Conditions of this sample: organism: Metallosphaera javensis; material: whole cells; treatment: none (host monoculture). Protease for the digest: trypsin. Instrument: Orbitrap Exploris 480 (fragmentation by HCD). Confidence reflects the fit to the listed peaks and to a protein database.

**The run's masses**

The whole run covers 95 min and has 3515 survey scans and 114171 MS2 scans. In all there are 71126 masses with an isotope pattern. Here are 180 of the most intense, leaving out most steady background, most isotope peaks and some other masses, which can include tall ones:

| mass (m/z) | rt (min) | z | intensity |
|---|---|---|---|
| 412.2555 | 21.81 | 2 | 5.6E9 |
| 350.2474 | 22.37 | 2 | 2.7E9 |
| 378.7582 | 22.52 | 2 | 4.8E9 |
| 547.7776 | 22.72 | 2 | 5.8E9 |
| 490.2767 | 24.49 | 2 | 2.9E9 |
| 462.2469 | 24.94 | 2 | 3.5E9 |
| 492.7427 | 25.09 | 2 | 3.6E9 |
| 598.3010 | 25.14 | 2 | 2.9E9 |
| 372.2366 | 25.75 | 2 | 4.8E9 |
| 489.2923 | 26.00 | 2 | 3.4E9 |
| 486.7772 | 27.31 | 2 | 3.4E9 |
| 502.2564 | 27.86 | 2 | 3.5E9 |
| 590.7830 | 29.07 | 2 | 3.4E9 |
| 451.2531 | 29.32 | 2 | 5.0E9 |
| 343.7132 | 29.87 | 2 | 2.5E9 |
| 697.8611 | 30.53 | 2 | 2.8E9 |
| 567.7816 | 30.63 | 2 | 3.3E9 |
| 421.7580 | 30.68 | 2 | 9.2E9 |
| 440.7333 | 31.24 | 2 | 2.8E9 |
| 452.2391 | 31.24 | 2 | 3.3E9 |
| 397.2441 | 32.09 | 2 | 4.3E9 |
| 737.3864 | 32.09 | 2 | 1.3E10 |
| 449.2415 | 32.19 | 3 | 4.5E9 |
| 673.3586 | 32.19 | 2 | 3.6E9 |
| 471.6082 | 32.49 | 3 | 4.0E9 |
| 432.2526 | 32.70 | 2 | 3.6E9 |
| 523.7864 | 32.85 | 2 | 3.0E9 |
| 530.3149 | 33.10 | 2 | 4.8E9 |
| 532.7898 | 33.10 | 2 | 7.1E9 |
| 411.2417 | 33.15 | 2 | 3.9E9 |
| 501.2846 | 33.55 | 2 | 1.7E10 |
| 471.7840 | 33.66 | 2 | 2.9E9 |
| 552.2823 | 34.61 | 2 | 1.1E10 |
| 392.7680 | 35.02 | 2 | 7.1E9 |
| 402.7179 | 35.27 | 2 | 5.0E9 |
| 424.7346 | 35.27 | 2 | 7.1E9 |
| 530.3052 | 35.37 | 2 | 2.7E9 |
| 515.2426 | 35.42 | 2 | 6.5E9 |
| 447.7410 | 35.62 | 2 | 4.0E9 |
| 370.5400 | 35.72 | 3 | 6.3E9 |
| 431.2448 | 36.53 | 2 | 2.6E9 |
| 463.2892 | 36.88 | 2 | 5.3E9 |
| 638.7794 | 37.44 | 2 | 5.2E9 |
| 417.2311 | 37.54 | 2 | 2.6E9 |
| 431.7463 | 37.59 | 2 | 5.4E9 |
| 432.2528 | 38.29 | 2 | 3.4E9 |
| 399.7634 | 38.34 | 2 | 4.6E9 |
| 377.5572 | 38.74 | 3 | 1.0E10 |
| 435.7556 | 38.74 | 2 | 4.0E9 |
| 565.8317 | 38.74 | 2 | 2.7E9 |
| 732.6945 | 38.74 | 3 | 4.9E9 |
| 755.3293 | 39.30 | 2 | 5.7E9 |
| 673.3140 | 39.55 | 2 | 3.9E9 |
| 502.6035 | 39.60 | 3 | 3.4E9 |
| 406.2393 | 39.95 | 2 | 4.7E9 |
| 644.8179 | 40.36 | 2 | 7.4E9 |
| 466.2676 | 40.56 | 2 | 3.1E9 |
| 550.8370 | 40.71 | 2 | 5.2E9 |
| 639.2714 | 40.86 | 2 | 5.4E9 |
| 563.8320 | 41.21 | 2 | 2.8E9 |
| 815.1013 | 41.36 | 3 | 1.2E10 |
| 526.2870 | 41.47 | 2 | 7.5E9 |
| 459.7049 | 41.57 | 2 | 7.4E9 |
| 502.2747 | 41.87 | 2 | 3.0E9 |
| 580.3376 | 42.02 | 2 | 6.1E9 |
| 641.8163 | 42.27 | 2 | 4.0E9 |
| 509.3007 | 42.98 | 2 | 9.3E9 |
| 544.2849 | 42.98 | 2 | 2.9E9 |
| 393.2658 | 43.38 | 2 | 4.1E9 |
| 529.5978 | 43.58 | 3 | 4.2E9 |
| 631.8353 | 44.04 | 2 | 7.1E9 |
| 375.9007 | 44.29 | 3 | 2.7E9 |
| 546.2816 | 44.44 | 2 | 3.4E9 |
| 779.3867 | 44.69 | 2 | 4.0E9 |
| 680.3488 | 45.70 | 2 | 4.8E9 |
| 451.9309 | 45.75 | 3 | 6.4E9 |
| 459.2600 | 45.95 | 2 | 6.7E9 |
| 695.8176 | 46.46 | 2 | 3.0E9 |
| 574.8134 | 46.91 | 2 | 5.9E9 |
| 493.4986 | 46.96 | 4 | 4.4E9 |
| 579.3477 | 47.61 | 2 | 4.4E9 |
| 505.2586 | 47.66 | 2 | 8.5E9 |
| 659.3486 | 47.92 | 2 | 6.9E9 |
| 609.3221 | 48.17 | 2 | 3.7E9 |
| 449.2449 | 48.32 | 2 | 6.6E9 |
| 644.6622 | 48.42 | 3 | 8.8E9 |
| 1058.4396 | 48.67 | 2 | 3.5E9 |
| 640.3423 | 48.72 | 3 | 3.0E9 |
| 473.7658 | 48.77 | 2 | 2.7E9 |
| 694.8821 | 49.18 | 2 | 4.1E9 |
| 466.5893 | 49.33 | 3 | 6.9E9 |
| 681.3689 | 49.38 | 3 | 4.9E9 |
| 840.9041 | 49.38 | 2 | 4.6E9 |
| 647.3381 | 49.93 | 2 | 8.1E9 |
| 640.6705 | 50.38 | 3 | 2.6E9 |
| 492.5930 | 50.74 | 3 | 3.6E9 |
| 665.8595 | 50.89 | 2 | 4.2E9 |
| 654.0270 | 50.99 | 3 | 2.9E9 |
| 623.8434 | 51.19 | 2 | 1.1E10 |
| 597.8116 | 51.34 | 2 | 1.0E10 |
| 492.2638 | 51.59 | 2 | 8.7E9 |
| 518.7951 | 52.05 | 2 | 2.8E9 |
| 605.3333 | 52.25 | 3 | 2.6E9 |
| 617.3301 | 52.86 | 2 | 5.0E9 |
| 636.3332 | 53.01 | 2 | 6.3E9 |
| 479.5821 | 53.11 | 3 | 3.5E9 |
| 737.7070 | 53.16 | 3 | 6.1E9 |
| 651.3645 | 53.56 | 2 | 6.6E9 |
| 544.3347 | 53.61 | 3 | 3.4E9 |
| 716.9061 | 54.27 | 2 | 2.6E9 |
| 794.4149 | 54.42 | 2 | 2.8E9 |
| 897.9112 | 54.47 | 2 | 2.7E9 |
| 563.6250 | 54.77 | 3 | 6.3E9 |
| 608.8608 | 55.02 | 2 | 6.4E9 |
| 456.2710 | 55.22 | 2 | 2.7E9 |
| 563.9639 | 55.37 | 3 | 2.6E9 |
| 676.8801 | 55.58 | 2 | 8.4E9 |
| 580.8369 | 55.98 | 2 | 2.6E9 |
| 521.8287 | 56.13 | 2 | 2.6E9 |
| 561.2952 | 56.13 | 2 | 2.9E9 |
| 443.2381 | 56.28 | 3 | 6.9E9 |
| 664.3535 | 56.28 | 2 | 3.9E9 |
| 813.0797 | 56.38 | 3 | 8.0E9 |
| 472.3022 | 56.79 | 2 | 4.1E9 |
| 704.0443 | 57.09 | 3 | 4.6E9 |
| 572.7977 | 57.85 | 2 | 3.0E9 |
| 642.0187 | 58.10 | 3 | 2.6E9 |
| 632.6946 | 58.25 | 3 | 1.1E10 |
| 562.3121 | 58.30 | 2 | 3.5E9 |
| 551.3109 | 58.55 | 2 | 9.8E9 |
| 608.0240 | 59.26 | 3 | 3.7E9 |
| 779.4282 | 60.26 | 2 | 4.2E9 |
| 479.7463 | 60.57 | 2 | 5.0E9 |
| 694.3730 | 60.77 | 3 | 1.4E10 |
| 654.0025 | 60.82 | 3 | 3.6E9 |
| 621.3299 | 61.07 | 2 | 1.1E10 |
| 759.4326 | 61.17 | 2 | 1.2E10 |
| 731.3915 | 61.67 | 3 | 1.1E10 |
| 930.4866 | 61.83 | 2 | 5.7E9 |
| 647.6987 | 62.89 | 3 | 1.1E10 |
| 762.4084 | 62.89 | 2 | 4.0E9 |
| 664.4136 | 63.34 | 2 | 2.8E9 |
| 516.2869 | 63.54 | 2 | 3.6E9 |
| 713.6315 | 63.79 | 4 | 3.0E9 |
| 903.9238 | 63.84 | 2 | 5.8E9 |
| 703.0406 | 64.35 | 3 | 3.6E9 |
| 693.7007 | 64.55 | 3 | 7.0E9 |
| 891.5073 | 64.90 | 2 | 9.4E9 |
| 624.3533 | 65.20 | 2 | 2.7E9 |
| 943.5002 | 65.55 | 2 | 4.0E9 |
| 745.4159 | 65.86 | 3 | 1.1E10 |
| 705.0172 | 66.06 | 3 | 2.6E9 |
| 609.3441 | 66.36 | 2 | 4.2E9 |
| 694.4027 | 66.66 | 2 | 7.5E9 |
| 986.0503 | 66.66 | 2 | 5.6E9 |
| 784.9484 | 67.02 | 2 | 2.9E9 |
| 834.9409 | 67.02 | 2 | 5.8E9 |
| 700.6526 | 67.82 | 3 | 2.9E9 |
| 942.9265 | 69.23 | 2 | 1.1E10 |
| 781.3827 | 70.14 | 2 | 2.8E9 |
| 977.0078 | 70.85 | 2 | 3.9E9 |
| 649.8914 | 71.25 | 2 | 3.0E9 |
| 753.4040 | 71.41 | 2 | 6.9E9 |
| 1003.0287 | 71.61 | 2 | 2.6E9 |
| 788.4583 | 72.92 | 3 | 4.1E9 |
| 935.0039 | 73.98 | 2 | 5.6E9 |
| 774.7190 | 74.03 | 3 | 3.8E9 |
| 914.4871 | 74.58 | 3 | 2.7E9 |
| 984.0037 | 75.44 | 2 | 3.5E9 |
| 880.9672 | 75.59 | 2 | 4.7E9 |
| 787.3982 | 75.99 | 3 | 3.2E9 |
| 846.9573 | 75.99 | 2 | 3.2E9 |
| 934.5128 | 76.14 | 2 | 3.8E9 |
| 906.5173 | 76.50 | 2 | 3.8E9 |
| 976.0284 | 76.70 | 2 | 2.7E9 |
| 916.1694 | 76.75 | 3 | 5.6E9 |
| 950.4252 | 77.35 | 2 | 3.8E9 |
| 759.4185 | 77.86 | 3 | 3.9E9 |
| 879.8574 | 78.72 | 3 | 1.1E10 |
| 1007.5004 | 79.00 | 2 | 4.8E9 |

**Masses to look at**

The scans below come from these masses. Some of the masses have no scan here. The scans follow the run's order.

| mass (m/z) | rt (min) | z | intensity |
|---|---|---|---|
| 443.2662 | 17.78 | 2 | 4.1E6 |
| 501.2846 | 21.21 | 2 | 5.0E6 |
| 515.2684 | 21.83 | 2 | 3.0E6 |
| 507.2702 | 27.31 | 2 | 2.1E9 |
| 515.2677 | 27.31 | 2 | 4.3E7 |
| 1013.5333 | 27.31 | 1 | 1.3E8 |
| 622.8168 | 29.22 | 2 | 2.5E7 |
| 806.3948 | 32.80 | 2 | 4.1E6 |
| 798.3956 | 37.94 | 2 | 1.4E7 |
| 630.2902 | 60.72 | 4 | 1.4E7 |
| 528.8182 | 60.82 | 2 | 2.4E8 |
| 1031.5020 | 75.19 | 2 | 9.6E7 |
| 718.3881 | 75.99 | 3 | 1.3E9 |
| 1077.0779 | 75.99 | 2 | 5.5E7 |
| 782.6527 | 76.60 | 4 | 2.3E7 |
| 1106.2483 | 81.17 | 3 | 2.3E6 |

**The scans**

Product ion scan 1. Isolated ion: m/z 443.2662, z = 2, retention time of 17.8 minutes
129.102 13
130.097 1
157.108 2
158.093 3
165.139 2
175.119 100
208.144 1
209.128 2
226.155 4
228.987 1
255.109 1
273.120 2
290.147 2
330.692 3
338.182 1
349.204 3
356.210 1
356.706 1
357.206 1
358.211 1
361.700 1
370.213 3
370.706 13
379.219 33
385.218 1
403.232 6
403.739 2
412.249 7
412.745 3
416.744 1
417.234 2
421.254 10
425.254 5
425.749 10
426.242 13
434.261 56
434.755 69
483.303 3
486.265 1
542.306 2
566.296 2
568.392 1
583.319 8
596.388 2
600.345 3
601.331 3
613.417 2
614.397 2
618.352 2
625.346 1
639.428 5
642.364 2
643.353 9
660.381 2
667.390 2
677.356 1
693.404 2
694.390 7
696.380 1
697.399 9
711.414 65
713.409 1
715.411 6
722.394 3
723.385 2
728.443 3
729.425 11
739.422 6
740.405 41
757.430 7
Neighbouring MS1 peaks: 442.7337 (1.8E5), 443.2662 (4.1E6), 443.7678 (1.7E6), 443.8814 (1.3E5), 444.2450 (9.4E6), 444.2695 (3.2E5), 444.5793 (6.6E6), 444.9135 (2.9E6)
Fragment annotation:
mz,ion
175.119,y1
290.147,y2
403.232,y3
660.381,y5
330.692,y5²⁺
757.430,y6
379.219,y6²⁺
226.155,b2
483.303,b4
596.388,b5
711.414,b6
356.210,b6²⁺
157.108,y1-H2O
158.093,y1-NH3
273.120,y2-NH3
385.218,y3-H2O
542.306,y4-NH3
642.364,y5-H2O
643.353,y5-NH3
739.422,y6-H2O
740.405,y6-NH3
370.213,y6-H2O²⁺
370.706,y6-NH3²⁺
208.144,b2-H2O
209.128,b2-NH3
693.404,b6-H2O
694.390,b6-NH3
568.392,a5
434.261,parent-H2O²⁺
434.755,parent-NH3²⁺
486.265,TRLD internal
583.319,PTRLD internal
Assignment: KPTRLDR
How sure: 0.95

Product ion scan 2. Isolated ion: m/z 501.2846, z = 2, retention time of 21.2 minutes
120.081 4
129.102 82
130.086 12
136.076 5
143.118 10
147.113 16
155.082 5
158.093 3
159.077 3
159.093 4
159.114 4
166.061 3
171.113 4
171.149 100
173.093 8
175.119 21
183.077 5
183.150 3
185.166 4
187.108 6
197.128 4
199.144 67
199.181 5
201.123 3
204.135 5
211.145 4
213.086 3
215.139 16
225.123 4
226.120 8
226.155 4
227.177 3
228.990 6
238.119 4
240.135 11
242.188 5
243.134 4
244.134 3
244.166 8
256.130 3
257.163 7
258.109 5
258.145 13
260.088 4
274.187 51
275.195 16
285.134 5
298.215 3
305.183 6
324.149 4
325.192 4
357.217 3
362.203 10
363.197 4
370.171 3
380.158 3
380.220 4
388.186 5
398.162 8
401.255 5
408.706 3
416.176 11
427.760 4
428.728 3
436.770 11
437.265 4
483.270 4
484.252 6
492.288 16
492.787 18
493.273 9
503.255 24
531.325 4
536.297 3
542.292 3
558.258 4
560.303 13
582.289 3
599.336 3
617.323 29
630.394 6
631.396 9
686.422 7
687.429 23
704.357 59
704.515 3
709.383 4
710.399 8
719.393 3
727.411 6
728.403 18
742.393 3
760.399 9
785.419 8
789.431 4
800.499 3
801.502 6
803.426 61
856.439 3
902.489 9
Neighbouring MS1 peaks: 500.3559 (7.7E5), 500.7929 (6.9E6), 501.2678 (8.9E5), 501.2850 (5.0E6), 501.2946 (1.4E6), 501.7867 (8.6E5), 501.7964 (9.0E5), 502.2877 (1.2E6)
Fragment annotation:
mz,ion
147.113,y1
204.135,y2
305.183,y3
362.203,y4
560.303,y6
617.323,y7
704.357,y8
803.426,y9
902.489,y10
199.144,b2
298.215,b3
129.102,y1-H2O
130.086,y1-NH3
187.108,y2-NH3
542.292,y6-H2O
785.419,y9-H2O
171.149,a2
155.082,GP internal
159.077,TG internal
238.119,GPT-H2O internal
256.130,GPT internal
Assignment: VVVSGPTGTGK
How sure: 0.99

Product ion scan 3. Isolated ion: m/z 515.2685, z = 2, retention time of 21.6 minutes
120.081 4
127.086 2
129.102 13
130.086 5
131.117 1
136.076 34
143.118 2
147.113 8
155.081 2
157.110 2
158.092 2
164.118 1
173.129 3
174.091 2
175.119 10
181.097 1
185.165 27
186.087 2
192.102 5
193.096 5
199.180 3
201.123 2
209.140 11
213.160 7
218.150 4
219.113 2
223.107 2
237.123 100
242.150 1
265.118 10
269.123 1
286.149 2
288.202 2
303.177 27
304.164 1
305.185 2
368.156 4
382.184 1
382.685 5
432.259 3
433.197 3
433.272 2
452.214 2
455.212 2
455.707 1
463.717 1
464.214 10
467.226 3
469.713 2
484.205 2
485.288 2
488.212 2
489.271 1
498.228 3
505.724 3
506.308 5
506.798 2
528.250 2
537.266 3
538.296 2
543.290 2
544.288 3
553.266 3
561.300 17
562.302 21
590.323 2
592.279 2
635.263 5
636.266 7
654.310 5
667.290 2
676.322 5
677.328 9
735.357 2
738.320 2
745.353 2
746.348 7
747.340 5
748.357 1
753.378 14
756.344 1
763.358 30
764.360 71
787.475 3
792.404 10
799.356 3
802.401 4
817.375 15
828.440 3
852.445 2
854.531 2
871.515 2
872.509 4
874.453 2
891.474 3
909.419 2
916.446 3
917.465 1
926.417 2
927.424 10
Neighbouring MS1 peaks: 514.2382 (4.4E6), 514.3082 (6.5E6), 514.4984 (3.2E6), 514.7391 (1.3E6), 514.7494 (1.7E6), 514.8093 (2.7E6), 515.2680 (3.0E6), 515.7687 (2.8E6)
Fragment annotation:
mz,ion
147.113,y1
305.185,y3
452.214,y4
553.266,y5
654.310,y6
817.375,y7
916.446,y8
213.160,b2
129.102,y1-H2O
130.086,y1-NH3
753.378,y7-CH4SO
799.356,y7-H2O
852.445,y8-CH4SO
185.165,a2
136.076,imm. Y
Assignment: IVYTTM[Oxidation]ASK
How sure: 0.98

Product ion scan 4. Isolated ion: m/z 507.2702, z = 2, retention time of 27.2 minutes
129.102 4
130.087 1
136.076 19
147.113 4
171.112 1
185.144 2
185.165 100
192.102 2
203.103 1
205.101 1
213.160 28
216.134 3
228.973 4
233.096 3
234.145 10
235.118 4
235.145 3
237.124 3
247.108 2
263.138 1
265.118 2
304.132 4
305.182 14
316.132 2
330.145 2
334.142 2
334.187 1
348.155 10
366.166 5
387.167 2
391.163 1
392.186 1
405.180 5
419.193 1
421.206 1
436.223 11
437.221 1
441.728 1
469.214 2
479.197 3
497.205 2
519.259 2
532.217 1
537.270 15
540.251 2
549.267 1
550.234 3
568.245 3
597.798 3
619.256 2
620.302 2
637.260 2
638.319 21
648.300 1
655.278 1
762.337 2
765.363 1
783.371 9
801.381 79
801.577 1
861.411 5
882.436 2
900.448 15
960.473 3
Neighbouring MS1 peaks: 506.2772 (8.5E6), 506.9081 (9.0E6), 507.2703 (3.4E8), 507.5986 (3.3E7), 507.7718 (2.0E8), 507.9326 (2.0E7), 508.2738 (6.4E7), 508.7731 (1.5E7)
Compared with scan 3, the neutral mass is about 16.00 Da lighter. The peaks in common include scan 3's b2, y1 and y3. Moved by the same mass: scan 3's y4 to 436.223, y5 to 537.270, y6 to 638.319, y7 to 801.381, y8 to 900.448.
Fragment annotation:
mz,ion
147.113,y1
234.145,y2
305.182,y3
436.223,y4
537.270,y5
638.319,y6
801.381,y7
900.448,y8
213.160,b2
129.102,y1-H2O
130.087,y1-NH3
216.134,y2-H2O
419.193,y4-NH3
519.259,y5-H2O
620.302,y6-H2O
783.371,y7-H2O
392.186,y7-H2O²⁺
882.436,y8-H2O
185.165,a2
203.103,TT internal
205.101,TM-CO internal
233.096,TM internal
235.145,VY-CO internal
237.124,YT-CO internal
247.108,YT-H2O internal
263.138,VY internal
265.118,YT internal
304.132,TMA internal
316.132,TTM-H2O internal
334.142,TTM internal
348.155,YTT-H2O internal
366.166,YTT internal
391.163,TMAS internal
405.180,TTMA internal
497.205,YTTM internal
136.076,imm. Y
Assignment: IVYTTMASK
How sure: 0.99

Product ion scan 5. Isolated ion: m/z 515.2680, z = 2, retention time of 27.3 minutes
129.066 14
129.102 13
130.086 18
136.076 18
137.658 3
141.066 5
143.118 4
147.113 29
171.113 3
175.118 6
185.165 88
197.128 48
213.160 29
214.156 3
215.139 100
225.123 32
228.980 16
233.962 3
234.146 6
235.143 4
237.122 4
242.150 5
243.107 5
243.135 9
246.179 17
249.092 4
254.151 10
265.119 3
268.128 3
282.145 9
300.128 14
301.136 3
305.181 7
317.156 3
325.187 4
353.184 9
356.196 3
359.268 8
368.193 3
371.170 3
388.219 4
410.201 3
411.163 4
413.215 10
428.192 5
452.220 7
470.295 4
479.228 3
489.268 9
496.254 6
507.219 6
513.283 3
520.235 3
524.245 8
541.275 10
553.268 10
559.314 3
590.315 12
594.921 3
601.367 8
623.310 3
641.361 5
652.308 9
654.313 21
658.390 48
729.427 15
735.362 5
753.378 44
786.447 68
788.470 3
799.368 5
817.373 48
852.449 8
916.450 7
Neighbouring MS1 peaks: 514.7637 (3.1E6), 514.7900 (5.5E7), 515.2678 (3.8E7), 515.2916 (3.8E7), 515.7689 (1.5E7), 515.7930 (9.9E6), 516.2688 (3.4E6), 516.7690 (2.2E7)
The same precursor as scan 3, but 6 min later. Shared peaks include scan 3's b2, y1, y3, y4, y5, y6, y7 and y8.
Fragment annotation:
mz,ion
147.113,y1
234.146,y2
305.181,y3
452.220,y4
553.268,y5
654.313,y6
817.373,y7
916.450,y8
213.160,b2
129.102,y1-H2O
130.086,y1-NH3
388.219,y4-CH4SO
489.268,y5-CH4SO
268.128,y5-H2O²⁺
590.315,y6-CH4SO
753.378,y7-CH4SO
799.368,y7-H2O
852.449,y8-CH4SO
185.165,a2
136.076,imm. Y
Assignment: IVYTTM[Oxidation]ASK
How sure: 0.99

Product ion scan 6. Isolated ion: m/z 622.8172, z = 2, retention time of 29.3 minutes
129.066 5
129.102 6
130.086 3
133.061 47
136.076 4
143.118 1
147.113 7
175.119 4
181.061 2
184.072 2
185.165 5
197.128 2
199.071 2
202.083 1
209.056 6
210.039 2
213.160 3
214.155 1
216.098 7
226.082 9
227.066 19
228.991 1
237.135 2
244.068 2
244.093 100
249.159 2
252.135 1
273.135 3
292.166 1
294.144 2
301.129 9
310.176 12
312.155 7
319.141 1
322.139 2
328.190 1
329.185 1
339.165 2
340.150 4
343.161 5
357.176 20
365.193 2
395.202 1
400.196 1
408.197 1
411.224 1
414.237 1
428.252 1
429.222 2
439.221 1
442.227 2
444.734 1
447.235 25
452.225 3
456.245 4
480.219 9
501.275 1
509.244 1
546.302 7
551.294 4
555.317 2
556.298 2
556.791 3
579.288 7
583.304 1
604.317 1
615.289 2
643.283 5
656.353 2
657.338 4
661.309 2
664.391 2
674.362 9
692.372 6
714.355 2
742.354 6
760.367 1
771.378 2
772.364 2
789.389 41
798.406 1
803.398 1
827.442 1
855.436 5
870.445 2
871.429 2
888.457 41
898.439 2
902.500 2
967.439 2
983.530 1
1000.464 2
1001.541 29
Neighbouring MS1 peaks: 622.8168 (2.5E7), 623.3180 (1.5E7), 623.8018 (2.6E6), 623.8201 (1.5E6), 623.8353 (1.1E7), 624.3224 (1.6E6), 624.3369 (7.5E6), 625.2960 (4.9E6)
Fragment annotation:
mz,ion
147.113,y1
310.176,y2
447.235,y3
546.302,y4
674.362,y5
789.389,y6
395.202,y6²⁺
888.457,y7
444.734,y7²⁺
1001.541,y8
501.275,y8²⁺
244.093,b2
357.176,b3
456.245,b4
798.406,b7
129.102,y1-H2O
130.086,y1-NH3
292.166,y2-H2O
429.222,y3-H2O
657.338,y5-NH3
771.378,y6-H2O
772.364,y6-NH3
870.445,y7-H2O
871.429,y7-NH3
983.530,y8-H2O
556.298,y9-H2O²⁺
556.791,y9-NH3²⁺
226.082,b2-H2O
227.066,b2-NH3
339.165,b3-H2O
340.150,b3-NH3
439.221,b4-NH3
216.098,a2
329.185,a3
428.252,a4
185.165,LV-CO internal
213.160,LV internal
237.135,VH internal
273.135,HY-CO internal
301.129,HY internal
343.161,VDQ internal
365.193,QVH internal
400.196,VHY internal
442.227,VDQV internal
480.219,DQVH internal
136.076,imm. Y
Assignment: DQLVDQVHYK
How sure: 0.99

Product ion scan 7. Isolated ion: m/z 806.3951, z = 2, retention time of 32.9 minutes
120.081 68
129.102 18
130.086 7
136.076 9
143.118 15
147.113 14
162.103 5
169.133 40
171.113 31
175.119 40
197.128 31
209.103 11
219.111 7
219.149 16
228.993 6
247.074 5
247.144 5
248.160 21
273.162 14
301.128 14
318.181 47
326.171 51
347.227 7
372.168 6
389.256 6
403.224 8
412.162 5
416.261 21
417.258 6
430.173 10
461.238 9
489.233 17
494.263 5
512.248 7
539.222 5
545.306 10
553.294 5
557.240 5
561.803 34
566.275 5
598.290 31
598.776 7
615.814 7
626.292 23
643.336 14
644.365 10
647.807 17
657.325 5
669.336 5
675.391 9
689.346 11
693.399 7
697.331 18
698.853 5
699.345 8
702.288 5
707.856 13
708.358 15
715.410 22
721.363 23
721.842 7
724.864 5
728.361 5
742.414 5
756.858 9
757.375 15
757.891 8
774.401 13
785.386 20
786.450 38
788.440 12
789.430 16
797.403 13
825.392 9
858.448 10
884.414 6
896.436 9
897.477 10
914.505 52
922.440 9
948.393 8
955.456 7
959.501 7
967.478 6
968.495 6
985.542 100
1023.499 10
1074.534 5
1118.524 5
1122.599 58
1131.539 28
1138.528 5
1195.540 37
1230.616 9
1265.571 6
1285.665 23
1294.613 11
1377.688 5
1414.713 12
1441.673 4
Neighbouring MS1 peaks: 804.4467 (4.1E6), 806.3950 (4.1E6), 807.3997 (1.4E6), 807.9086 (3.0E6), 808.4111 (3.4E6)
Fragment annotation:
mz,ion
147.113,y1
248.160,y2
347.227,y3
657.325,y5
728.361,y6
785.386,y7
922.440,y8
1023.499,y9
512.248,y9²⁺
1138.528,y10
1195.540,y11
1294.613,y12
647.807,y12²⁺
1441.673,y13
171.113,b2
318.181,b3
884.414,b9
955.456,b10
1265.571,b12
129.102,y1-H2O
130.086,y1-NH3
143.118,a2
797.403,parent-H2O²⁺
120.081,imm. F
Assignment: AVFVGDTHGAFM[Dioxidation]VTK
How sure: 0.90

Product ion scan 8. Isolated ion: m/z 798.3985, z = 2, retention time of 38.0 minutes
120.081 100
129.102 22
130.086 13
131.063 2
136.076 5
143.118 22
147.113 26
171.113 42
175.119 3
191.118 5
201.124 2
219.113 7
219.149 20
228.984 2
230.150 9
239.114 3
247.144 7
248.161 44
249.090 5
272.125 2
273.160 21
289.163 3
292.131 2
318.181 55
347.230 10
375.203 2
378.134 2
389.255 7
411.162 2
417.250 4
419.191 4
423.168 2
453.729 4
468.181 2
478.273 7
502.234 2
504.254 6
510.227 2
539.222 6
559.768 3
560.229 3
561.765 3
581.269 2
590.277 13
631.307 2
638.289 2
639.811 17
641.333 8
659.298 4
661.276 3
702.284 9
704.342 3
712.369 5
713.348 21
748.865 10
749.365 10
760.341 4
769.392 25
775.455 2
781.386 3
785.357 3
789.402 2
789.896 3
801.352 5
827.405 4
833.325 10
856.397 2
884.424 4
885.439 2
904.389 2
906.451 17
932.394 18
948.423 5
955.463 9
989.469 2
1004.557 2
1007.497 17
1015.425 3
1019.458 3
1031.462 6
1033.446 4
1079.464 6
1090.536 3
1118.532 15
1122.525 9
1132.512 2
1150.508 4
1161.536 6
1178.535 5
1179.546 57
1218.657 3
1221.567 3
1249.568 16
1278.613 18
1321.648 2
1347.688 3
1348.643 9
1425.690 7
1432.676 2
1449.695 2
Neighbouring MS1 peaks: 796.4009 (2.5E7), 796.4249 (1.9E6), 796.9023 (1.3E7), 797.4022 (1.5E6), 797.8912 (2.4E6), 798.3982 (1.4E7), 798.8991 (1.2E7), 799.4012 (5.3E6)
Relative to scan 7, the neutral mass is about 15.99 Da lighter. The peaks in common include scan 7's b2, b3, b9, b10, y1, y2 and y3. Shifted by that mass: scan 7's b12 to 1249.568, y5 to 641.333, y6 to 712.369, y7 to 769.392, y8 to 906.451.
Fragment annotation:
mz,ion
147.113,y1
248.161,y2
347.230,y3
641.333,y5
712.369,y6
769.392,y7
906.451,y8
453.729,y8²⁺
1007.497,y9
504.254,y9²⁺
1122.525,y10
561.765,y10²⁺
1179.546,y11
590.277,y11²⁺
1278.613,y12
639.811,y12²⁺
1425.690,y13
713.348,y13²⁺
171.113,b2
318.181,b3
417.250,b4
827.405,b8
884.424,b9
955.463,b10
1249.568,b12
1348.643,b13
1449.695,b14
129.102,y1-H2O
130.086,y1-NH3
230.150,y2-H2O
1161.536,y11-H2O
581.269,y11-H2O²⁺
704.342,y13-H2O²⁺
143.118,a2
389.255,a4
1221.567,a12
191.118,AF-CO internal
201.124,VT internal
219.113,AF internal
219.149,VF-CO internal
239.114,TH internal
247.144,VF internal
272.125,VGD internal
411.162,GDTH internal
419.191,FVGD internal
423.168,GAFM[Oxidation] internal
120.081,imm. F
Assignment: AVFVGDTHGAFM[Oxidation]VTK
How sure: 0.99

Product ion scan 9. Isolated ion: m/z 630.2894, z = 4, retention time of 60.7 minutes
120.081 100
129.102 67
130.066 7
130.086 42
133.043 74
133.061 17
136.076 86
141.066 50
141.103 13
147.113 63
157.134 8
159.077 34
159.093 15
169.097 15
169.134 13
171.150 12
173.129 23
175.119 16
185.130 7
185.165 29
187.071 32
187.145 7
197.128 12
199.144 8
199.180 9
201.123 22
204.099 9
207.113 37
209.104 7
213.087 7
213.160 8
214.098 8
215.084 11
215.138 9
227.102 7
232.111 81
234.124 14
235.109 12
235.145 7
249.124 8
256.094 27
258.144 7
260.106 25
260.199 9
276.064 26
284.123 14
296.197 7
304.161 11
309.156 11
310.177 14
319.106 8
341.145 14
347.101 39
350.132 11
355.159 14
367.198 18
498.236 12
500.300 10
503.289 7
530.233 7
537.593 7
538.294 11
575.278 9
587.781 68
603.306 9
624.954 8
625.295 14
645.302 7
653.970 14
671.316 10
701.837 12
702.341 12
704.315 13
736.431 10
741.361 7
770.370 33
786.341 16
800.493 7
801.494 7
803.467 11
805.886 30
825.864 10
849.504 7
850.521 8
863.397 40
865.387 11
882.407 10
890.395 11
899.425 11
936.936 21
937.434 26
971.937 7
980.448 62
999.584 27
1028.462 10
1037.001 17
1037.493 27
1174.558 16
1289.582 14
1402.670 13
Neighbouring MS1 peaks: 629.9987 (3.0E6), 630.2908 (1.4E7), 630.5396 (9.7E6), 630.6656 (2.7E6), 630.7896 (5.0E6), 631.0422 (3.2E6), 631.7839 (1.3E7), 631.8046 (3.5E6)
Fragment annotation:
mz,ion
147.113,y1
310.177,y2
367.198,y3
498.236,y4
1174.558,y9
587.781,y9²⁺
1289.582,y10
645.302,y10²⁺
1402.670,y11
701.837,y11²⁺
770.370,y12²⁺
805.886,y13²⁺
537.593,y13³⁺
863.397,y14²⁺
936.936,y15²⁺
624.954,y15³⁺
980.448,y16²⁺
653.970,y16³⁺
1037.001,y17²⁺
187.071,b2
347.101,b3
129.102,y1-H2O
130.086,y1-NH3
971.937,y16-NH3²⁺
159.077,a2
319.106,a3
173.129,LS-CO internal
185.165,VL-CO internal
201.123,LS internal
207.113,SF-CO internal
209.104,AH internal
213.160,VL internal
232.111,C[Carbamidomethyl]V-CO internal
235.109,SF internal
260.106,C[Carbamidomethyl]V internal
276.064,DC[Carbamidomethyl] internal
350.132,SFD internal
120.081,imm. F
133.043,imm. C(cam)
136.076,imm. Y
702.341,y11²⁺+i
937.434,y15²⁺+i
Assignment: ADC[Carbamidomethyl]VLSFDAHLDLRDEYMGYK
How sure: 0.99

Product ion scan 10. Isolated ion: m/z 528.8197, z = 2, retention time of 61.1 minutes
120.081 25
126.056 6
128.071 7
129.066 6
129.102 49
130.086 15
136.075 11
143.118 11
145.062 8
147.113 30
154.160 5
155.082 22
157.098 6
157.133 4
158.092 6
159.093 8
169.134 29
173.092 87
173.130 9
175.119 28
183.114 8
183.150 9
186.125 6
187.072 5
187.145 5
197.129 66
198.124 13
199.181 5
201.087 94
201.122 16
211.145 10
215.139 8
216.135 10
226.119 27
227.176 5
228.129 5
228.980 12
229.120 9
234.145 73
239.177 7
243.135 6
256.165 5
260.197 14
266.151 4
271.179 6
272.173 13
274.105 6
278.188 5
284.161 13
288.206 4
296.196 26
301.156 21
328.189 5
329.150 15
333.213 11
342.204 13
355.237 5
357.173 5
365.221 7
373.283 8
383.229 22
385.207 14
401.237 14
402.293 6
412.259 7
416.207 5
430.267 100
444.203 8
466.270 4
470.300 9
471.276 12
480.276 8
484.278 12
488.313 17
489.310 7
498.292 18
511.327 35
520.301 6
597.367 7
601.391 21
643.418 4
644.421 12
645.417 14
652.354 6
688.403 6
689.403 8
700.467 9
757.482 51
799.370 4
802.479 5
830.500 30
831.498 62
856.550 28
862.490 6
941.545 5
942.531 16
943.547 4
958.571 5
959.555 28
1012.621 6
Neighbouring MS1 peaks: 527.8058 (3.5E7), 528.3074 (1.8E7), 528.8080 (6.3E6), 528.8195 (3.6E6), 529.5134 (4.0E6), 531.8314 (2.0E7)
Fragment annotation:
mz,ion
147.113,y1
260.197,y2
373.283,y3
488.313,y4
601.391,y5
700.467,y6
757.482,y7
856.550,y8
201.087,b2
357.173,b4
129.102,y1-H2O
130.086,y1-NH3
470.300,y4-H2O
471.276,y4-NH3
173.092,a2
520.301,parent-NH3²⁺
256.165,VGV internal
328.189,VLD internal
342.204,LDL internal
385.207,EVGV internal
Assignment: AEVGVLDLIK
How sure: 0.99

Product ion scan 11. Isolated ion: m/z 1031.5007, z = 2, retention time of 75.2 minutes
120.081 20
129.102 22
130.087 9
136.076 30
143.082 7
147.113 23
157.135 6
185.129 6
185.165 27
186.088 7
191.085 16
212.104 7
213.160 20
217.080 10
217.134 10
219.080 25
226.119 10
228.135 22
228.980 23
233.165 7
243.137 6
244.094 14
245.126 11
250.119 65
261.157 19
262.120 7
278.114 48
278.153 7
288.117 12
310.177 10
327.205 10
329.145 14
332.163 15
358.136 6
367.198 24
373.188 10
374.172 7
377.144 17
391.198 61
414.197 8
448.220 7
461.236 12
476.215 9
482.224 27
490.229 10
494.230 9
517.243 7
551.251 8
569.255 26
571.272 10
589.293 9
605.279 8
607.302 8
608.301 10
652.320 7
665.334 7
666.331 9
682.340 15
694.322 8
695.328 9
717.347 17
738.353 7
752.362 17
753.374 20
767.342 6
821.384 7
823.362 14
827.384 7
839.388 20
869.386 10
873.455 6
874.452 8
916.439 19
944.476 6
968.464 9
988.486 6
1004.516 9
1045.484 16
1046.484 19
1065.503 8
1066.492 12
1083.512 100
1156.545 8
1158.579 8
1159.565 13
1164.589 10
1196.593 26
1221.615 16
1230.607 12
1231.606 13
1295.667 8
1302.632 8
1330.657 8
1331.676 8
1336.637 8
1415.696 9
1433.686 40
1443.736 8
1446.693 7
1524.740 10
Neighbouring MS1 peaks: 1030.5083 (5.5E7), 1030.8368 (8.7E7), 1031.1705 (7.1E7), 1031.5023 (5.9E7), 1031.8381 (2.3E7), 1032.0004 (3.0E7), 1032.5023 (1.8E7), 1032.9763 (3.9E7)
Fragment annotation:
mz,ion
147.113,y1
261.157,y2
461.236,y4
608.301,y5
695.328,y6
752.362,y7
839.388,y8
1083.512,y10
1196.593,y11
1295.667,y12
1524.740,y14
278.114,b2
391.198,b3
652.320,b5
767.342,b6
129.102,y1-H2O
130.087,y1-NH3
821.384,y8-H2O
968.464,y9-H2O
1065.503,y10-H2O
1066.492,y10-NH3
373.188,b3-H2O
374.172,b3-NH3
250.119,a2
329.145,NDV internal
332.163,PFS internal
377.144,FND internal
476.215,FNDV internal
490.229,LFND internal
120.081,imm. F
136.076,imm. Y
Assignment: NYLFNDVLPFSGSFAENK
How sure: 0.99

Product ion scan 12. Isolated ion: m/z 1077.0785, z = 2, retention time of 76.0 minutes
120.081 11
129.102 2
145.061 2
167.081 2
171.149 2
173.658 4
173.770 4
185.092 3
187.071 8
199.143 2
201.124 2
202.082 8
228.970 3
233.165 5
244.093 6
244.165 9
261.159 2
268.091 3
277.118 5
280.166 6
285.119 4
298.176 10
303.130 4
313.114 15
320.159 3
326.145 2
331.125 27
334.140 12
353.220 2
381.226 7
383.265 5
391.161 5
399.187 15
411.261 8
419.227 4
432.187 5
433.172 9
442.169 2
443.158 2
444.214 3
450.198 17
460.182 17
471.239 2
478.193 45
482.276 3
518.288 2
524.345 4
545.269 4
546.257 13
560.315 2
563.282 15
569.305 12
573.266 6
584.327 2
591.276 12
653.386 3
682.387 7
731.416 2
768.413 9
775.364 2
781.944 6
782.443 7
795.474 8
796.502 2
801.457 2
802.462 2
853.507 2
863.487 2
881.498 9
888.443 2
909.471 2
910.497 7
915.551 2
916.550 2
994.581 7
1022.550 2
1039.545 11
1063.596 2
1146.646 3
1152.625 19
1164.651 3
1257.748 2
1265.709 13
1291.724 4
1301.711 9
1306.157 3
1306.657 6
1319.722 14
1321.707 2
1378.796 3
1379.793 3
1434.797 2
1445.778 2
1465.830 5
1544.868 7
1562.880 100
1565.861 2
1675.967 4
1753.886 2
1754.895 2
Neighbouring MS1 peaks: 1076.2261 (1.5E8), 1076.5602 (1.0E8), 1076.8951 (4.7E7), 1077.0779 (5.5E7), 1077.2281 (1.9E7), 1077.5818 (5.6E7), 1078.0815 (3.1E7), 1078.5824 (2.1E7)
Fragment annotation:
mz,ion
244.165,y2
381.226,y3
482.276,y4
569.305,y5
682.387,y6
795.474,y7
910.497,y8
1039.545,y9
1152.625,y10
1265.709,y11
1378.796,y12
1465.830,y13
1562.880,y14
781.944,y14²⁺
1675.967,y15
145.061,b2
202.082,b3
331.125,b4
478.193,b5
591.276,b6
775.364,b8
888.443,b9
129.102,y1-H2O
1544.868,y14-H2O
313.114,b4-H2O
460.182,b5-H2O
573.266,b6-H2O
303.130,a4
450.198,a5
563.282,a6
167.081,PS-H2O internal
185.092,PS internal
187.071,GE internal
201.124,SL internal
233.165,FI-CO internal
244.093,GGE internal
261.159,FI internal
277.118,EF internal
280.166,IPS-H2O internal
298.176,IPS internal
326.145,STH internal
334.140,GEF internal
391.161,GGEF internal
411.261,IPSL internal
524.345,PSLIL internal
653.386,PSLILE internal
120.081,imm. F
782.443,y14²⁺+i
1379.793,y12+i
Assignment: SGGEFIPSLILEDIISTHPK
How sure: 0.99

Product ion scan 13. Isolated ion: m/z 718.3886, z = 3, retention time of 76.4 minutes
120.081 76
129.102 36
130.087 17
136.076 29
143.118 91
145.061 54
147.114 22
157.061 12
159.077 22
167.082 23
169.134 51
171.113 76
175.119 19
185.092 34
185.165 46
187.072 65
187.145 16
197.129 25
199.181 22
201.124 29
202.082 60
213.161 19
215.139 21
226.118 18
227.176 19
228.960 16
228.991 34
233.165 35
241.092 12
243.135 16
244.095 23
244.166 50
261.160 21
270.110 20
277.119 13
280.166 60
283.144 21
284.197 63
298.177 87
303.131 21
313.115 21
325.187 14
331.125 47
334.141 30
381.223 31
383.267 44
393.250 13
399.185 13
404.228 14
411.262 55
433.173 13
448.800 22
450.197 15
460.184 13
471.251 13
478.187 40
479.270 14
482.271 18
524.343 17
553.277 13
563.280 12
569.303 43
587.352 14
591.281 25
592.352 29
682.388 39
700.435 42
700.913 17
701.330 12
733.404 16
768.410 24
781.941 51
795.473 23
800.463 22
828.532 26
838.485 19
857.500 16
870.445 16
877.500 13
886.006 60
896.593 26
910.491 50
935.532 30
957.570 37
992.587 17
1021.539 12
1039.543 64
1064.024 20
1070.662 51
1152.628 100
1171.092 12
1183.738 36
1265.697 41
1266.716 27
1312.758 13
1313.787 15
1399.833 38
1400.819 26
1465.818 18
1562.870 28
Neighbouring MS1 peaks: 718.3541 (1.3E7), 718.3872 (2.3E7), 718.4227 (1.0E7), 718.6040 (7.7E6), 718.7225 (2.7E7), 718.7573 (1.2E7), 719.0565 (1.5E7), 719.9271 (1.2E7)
Same neutral mass as scan 12, in a different charge state and at about the same time. The peaks in common include that scan's y7, y8, y9, y10, y11, y13, y14 and y14²⁺.
Fragment annotation:
mz,ion
147.114,y1
244.166,y2
381.223,y3
482.271,y4
569.303,y5
682.388,y6
795.473,y7
910.491,y8
1039.543,y9
1152.628,y10
1265.697,y11
1465.818,y13
733.404,y13²⁺
1562.870,y14
781.941,y14²⁺
838.485,y15²⁺
145.061,b2
202.082,b3
331.125,b4
478.187,b5
591.281,b6
129.102,y1-H2O
130.087,y1-NH3
1021.539,y9-H2O
313.115,b4-H2O
460.184,b5-H2O
870.445,b9-H2O
303.131,a4
450.197,a5
563.280,a6
244.095,GGE internal
280.166,IPS-H2O internal
298.177,IPS internal
334.141,GEF internal
411.262,IPSL internal
524.343,PSLIL internal
120.081,imm. F
Assignment: SGGEFIPSLILEDIISTHPK
How sure: 0.99

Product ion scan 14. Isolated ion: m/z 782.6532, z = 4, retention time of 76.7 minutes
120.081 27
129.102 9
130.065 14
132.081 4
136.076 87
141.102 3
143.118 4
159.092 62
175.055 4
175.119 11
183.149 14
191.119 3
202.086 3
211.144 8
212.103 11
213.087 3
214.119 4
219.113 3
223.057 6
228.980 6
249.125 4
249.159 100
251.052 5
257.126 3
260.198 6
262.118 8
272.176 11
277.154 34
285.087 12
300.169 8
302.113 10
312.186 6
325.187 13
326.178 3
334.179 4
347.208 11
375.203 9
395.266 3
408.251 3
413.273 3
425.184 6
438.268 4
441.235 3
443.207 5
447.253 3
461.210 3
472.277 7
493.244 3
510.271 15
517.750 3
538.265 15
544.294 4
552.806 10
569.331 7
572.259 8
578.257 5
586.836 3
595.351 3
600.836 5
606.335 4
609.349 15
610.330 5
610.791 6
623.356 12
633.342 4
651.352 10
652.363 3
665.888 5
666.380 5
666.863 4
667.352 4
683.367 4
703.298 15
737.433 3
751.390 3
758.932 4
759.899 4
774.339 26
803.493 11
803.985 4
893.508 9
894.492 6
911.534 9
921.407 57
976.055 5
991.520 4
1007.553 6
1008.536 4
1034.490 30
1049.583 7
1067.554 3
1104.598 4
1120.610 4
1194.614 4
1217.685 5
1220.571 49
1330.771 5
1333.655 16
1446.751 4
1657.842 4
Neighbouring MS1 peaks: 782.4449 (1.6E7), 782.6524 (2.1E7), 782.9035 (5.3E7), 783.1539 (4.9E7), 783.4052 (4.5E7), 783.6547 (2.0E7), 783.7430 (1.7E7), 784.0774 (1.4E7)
Fragment annotation:
mz,ion
175.119,y1
572.259,y4
703.298,y5
774.339,y6
921.407,y7
461.210,y7²⁺
1034.490,y8
517.750,y8²⁺
1220.571,y9
610.791,y9²⁺
1333.655,y10
1446.751,y11
1657.842,y13
991.520,y16²⁺
277.154,b2
578.257,b4
249.159,a2
183.149,PI-CO internal
191.119,FA-CO internal
211.144,PI internal
212.103,NP internal
213.087,DP internal
219.113,FA internal
272.176,IW-CO internal
300.169,IW internal
302.113,WD internal
325.187,PLN internal
438.268,PNLI internal
441.235,PITE internal
472.277,ITEK internal
569.331,PITEK internal
666.380,PITEKP internal
737.433,PNLIWI internal
120.081,imm. F
136.076,imm. Y
159.092,imm. W
Assignment: YIWDPITEKPLNPNLIWIFAMEMHR
How sure: 0.99

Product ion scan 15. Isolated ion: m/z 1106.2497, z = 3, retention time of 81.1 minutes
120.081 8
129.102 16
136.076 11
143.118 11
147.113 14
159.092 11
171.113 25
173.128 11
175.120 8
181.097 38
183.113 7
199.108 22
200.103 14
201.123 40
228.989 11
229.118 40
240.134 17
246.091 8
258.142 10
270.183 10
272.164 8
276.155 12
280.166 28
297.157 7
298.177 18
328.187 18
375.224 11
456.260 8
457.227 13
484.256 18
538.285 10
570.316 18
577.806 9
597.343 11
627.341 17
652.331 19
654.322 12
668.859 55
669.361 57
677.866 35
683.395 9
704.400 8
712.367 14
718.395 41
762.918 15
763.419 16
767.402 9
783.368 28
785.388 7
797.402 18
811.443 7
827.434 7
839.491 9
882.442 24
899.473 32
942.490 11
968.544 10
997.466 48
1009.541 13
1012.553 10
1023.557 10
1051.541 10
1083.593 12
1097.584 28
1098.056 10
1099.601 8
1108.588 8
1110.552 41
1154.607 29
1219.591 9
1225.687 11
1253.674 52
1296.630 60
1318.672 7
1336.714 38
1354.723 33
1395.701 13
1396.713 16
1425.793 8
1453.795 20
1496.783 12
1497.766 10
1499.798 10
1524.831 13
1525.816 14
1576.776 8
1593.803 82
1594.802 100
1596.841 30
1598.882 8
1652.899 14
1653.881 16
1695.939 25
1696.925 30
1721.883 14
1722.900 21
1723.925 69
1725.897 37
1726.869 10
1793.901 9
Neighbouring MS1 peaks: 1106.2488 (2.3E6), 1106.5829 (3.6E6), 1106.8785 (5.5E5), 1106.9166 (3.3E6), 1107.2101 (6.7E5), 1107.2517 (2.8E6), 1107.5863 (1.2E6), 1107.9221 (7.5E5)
Fragment annotation:
mz,ion
147.113,y1
276.155,y2
375.224,y3
538.285,y4
652.331,y5
783.368,y6
882.442,y7
997.466,y8
1110.552,y9
1296.630,y10
1395.701,y11
1593.803,y13
797.402,y13²⁺
1721.883,y15
229.118,b2
328.187,b3
457.227,b4
570.316,b5
683.395,b6
1083.593,b9
1453.795,b13
1524.831,b14
762.918,b14²⁺
1652.899,b16
1723.925,b17
129.102,y1-H2O
258.142,y2-H2O
1576.776,y13-NH3
1108.588,y21-H2O²⁺
718.395,b13-H2O²⁺
201.123,a2
200.103,AAG internal
280.166,PTV-H2O internal
297.157,AGAP internal
298.177,PTV internal
484.256,PTVW internal
597.343,PTVWI internal
712.367,PTVWID internal
136.076,imm. Y
159.092,imm. W
763.419,b14²⁺+i
1396.713,y11+i
1594.802,y13+i
1722.900,y15+i
Assignment: DLVELIK[Methyl]EEGVTLAAGAPTVWIDVMNYVEK
How sure: 0.50
Lower-ranked matches: DLVELIKE[Methyl]EGVTLAAGAPTVWIDVMNYVEK 0.15; DLVELIKEE[Methyl]GVTLAAGAPTVWIDVMNYVEK 0.15; something else 0.20
The doubt is over which residue is modified.

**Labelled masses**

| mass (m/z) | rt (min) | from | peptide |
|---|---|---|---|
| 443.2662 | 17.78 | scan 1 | KPTRLDR |
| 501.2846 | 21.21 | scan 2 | VVVSGPTGTGK |
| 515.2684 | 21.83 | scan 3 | IVYTTM[Oxidation]ASK |
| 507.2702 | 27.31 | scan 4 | IVYTTMASK |
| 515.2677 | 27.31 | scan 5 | IVYTTM[Oxidation]ASK |
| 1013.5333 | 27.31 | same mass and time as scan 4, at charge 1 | IVYTTMASK |
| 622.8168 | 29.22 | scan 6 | DQLVDQVHYK |
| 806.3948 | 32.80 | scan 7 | AVFVGDTHGAFM[Dioxidation]VTK |
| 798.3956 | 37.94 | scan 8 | AVFVGDTHGAFM[Oxidation]VTK |
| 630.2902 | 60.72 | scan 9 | ADC[Carbamidomethyl]VLSFDAHLDLRDEYMGYK |
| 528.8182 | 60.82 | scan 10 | AEVGVLDLIK |
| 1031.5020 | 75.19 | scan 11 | NYLFNDVLPFSGSFAENK |
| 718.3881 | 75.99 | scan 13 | SGGEFIPSLILEDIISTHPK |
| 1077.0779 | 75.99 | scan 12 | SGGEFIPSLILEDIISTHPK |
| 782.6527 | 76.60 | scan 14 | YIWDPITEKPLNPNLIWIFAMEMHR |
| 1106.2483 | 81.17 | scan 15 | DLVELIK[Methyl]EEGVTLAAGAPTVWIDVMNYVEK (site uncertain) |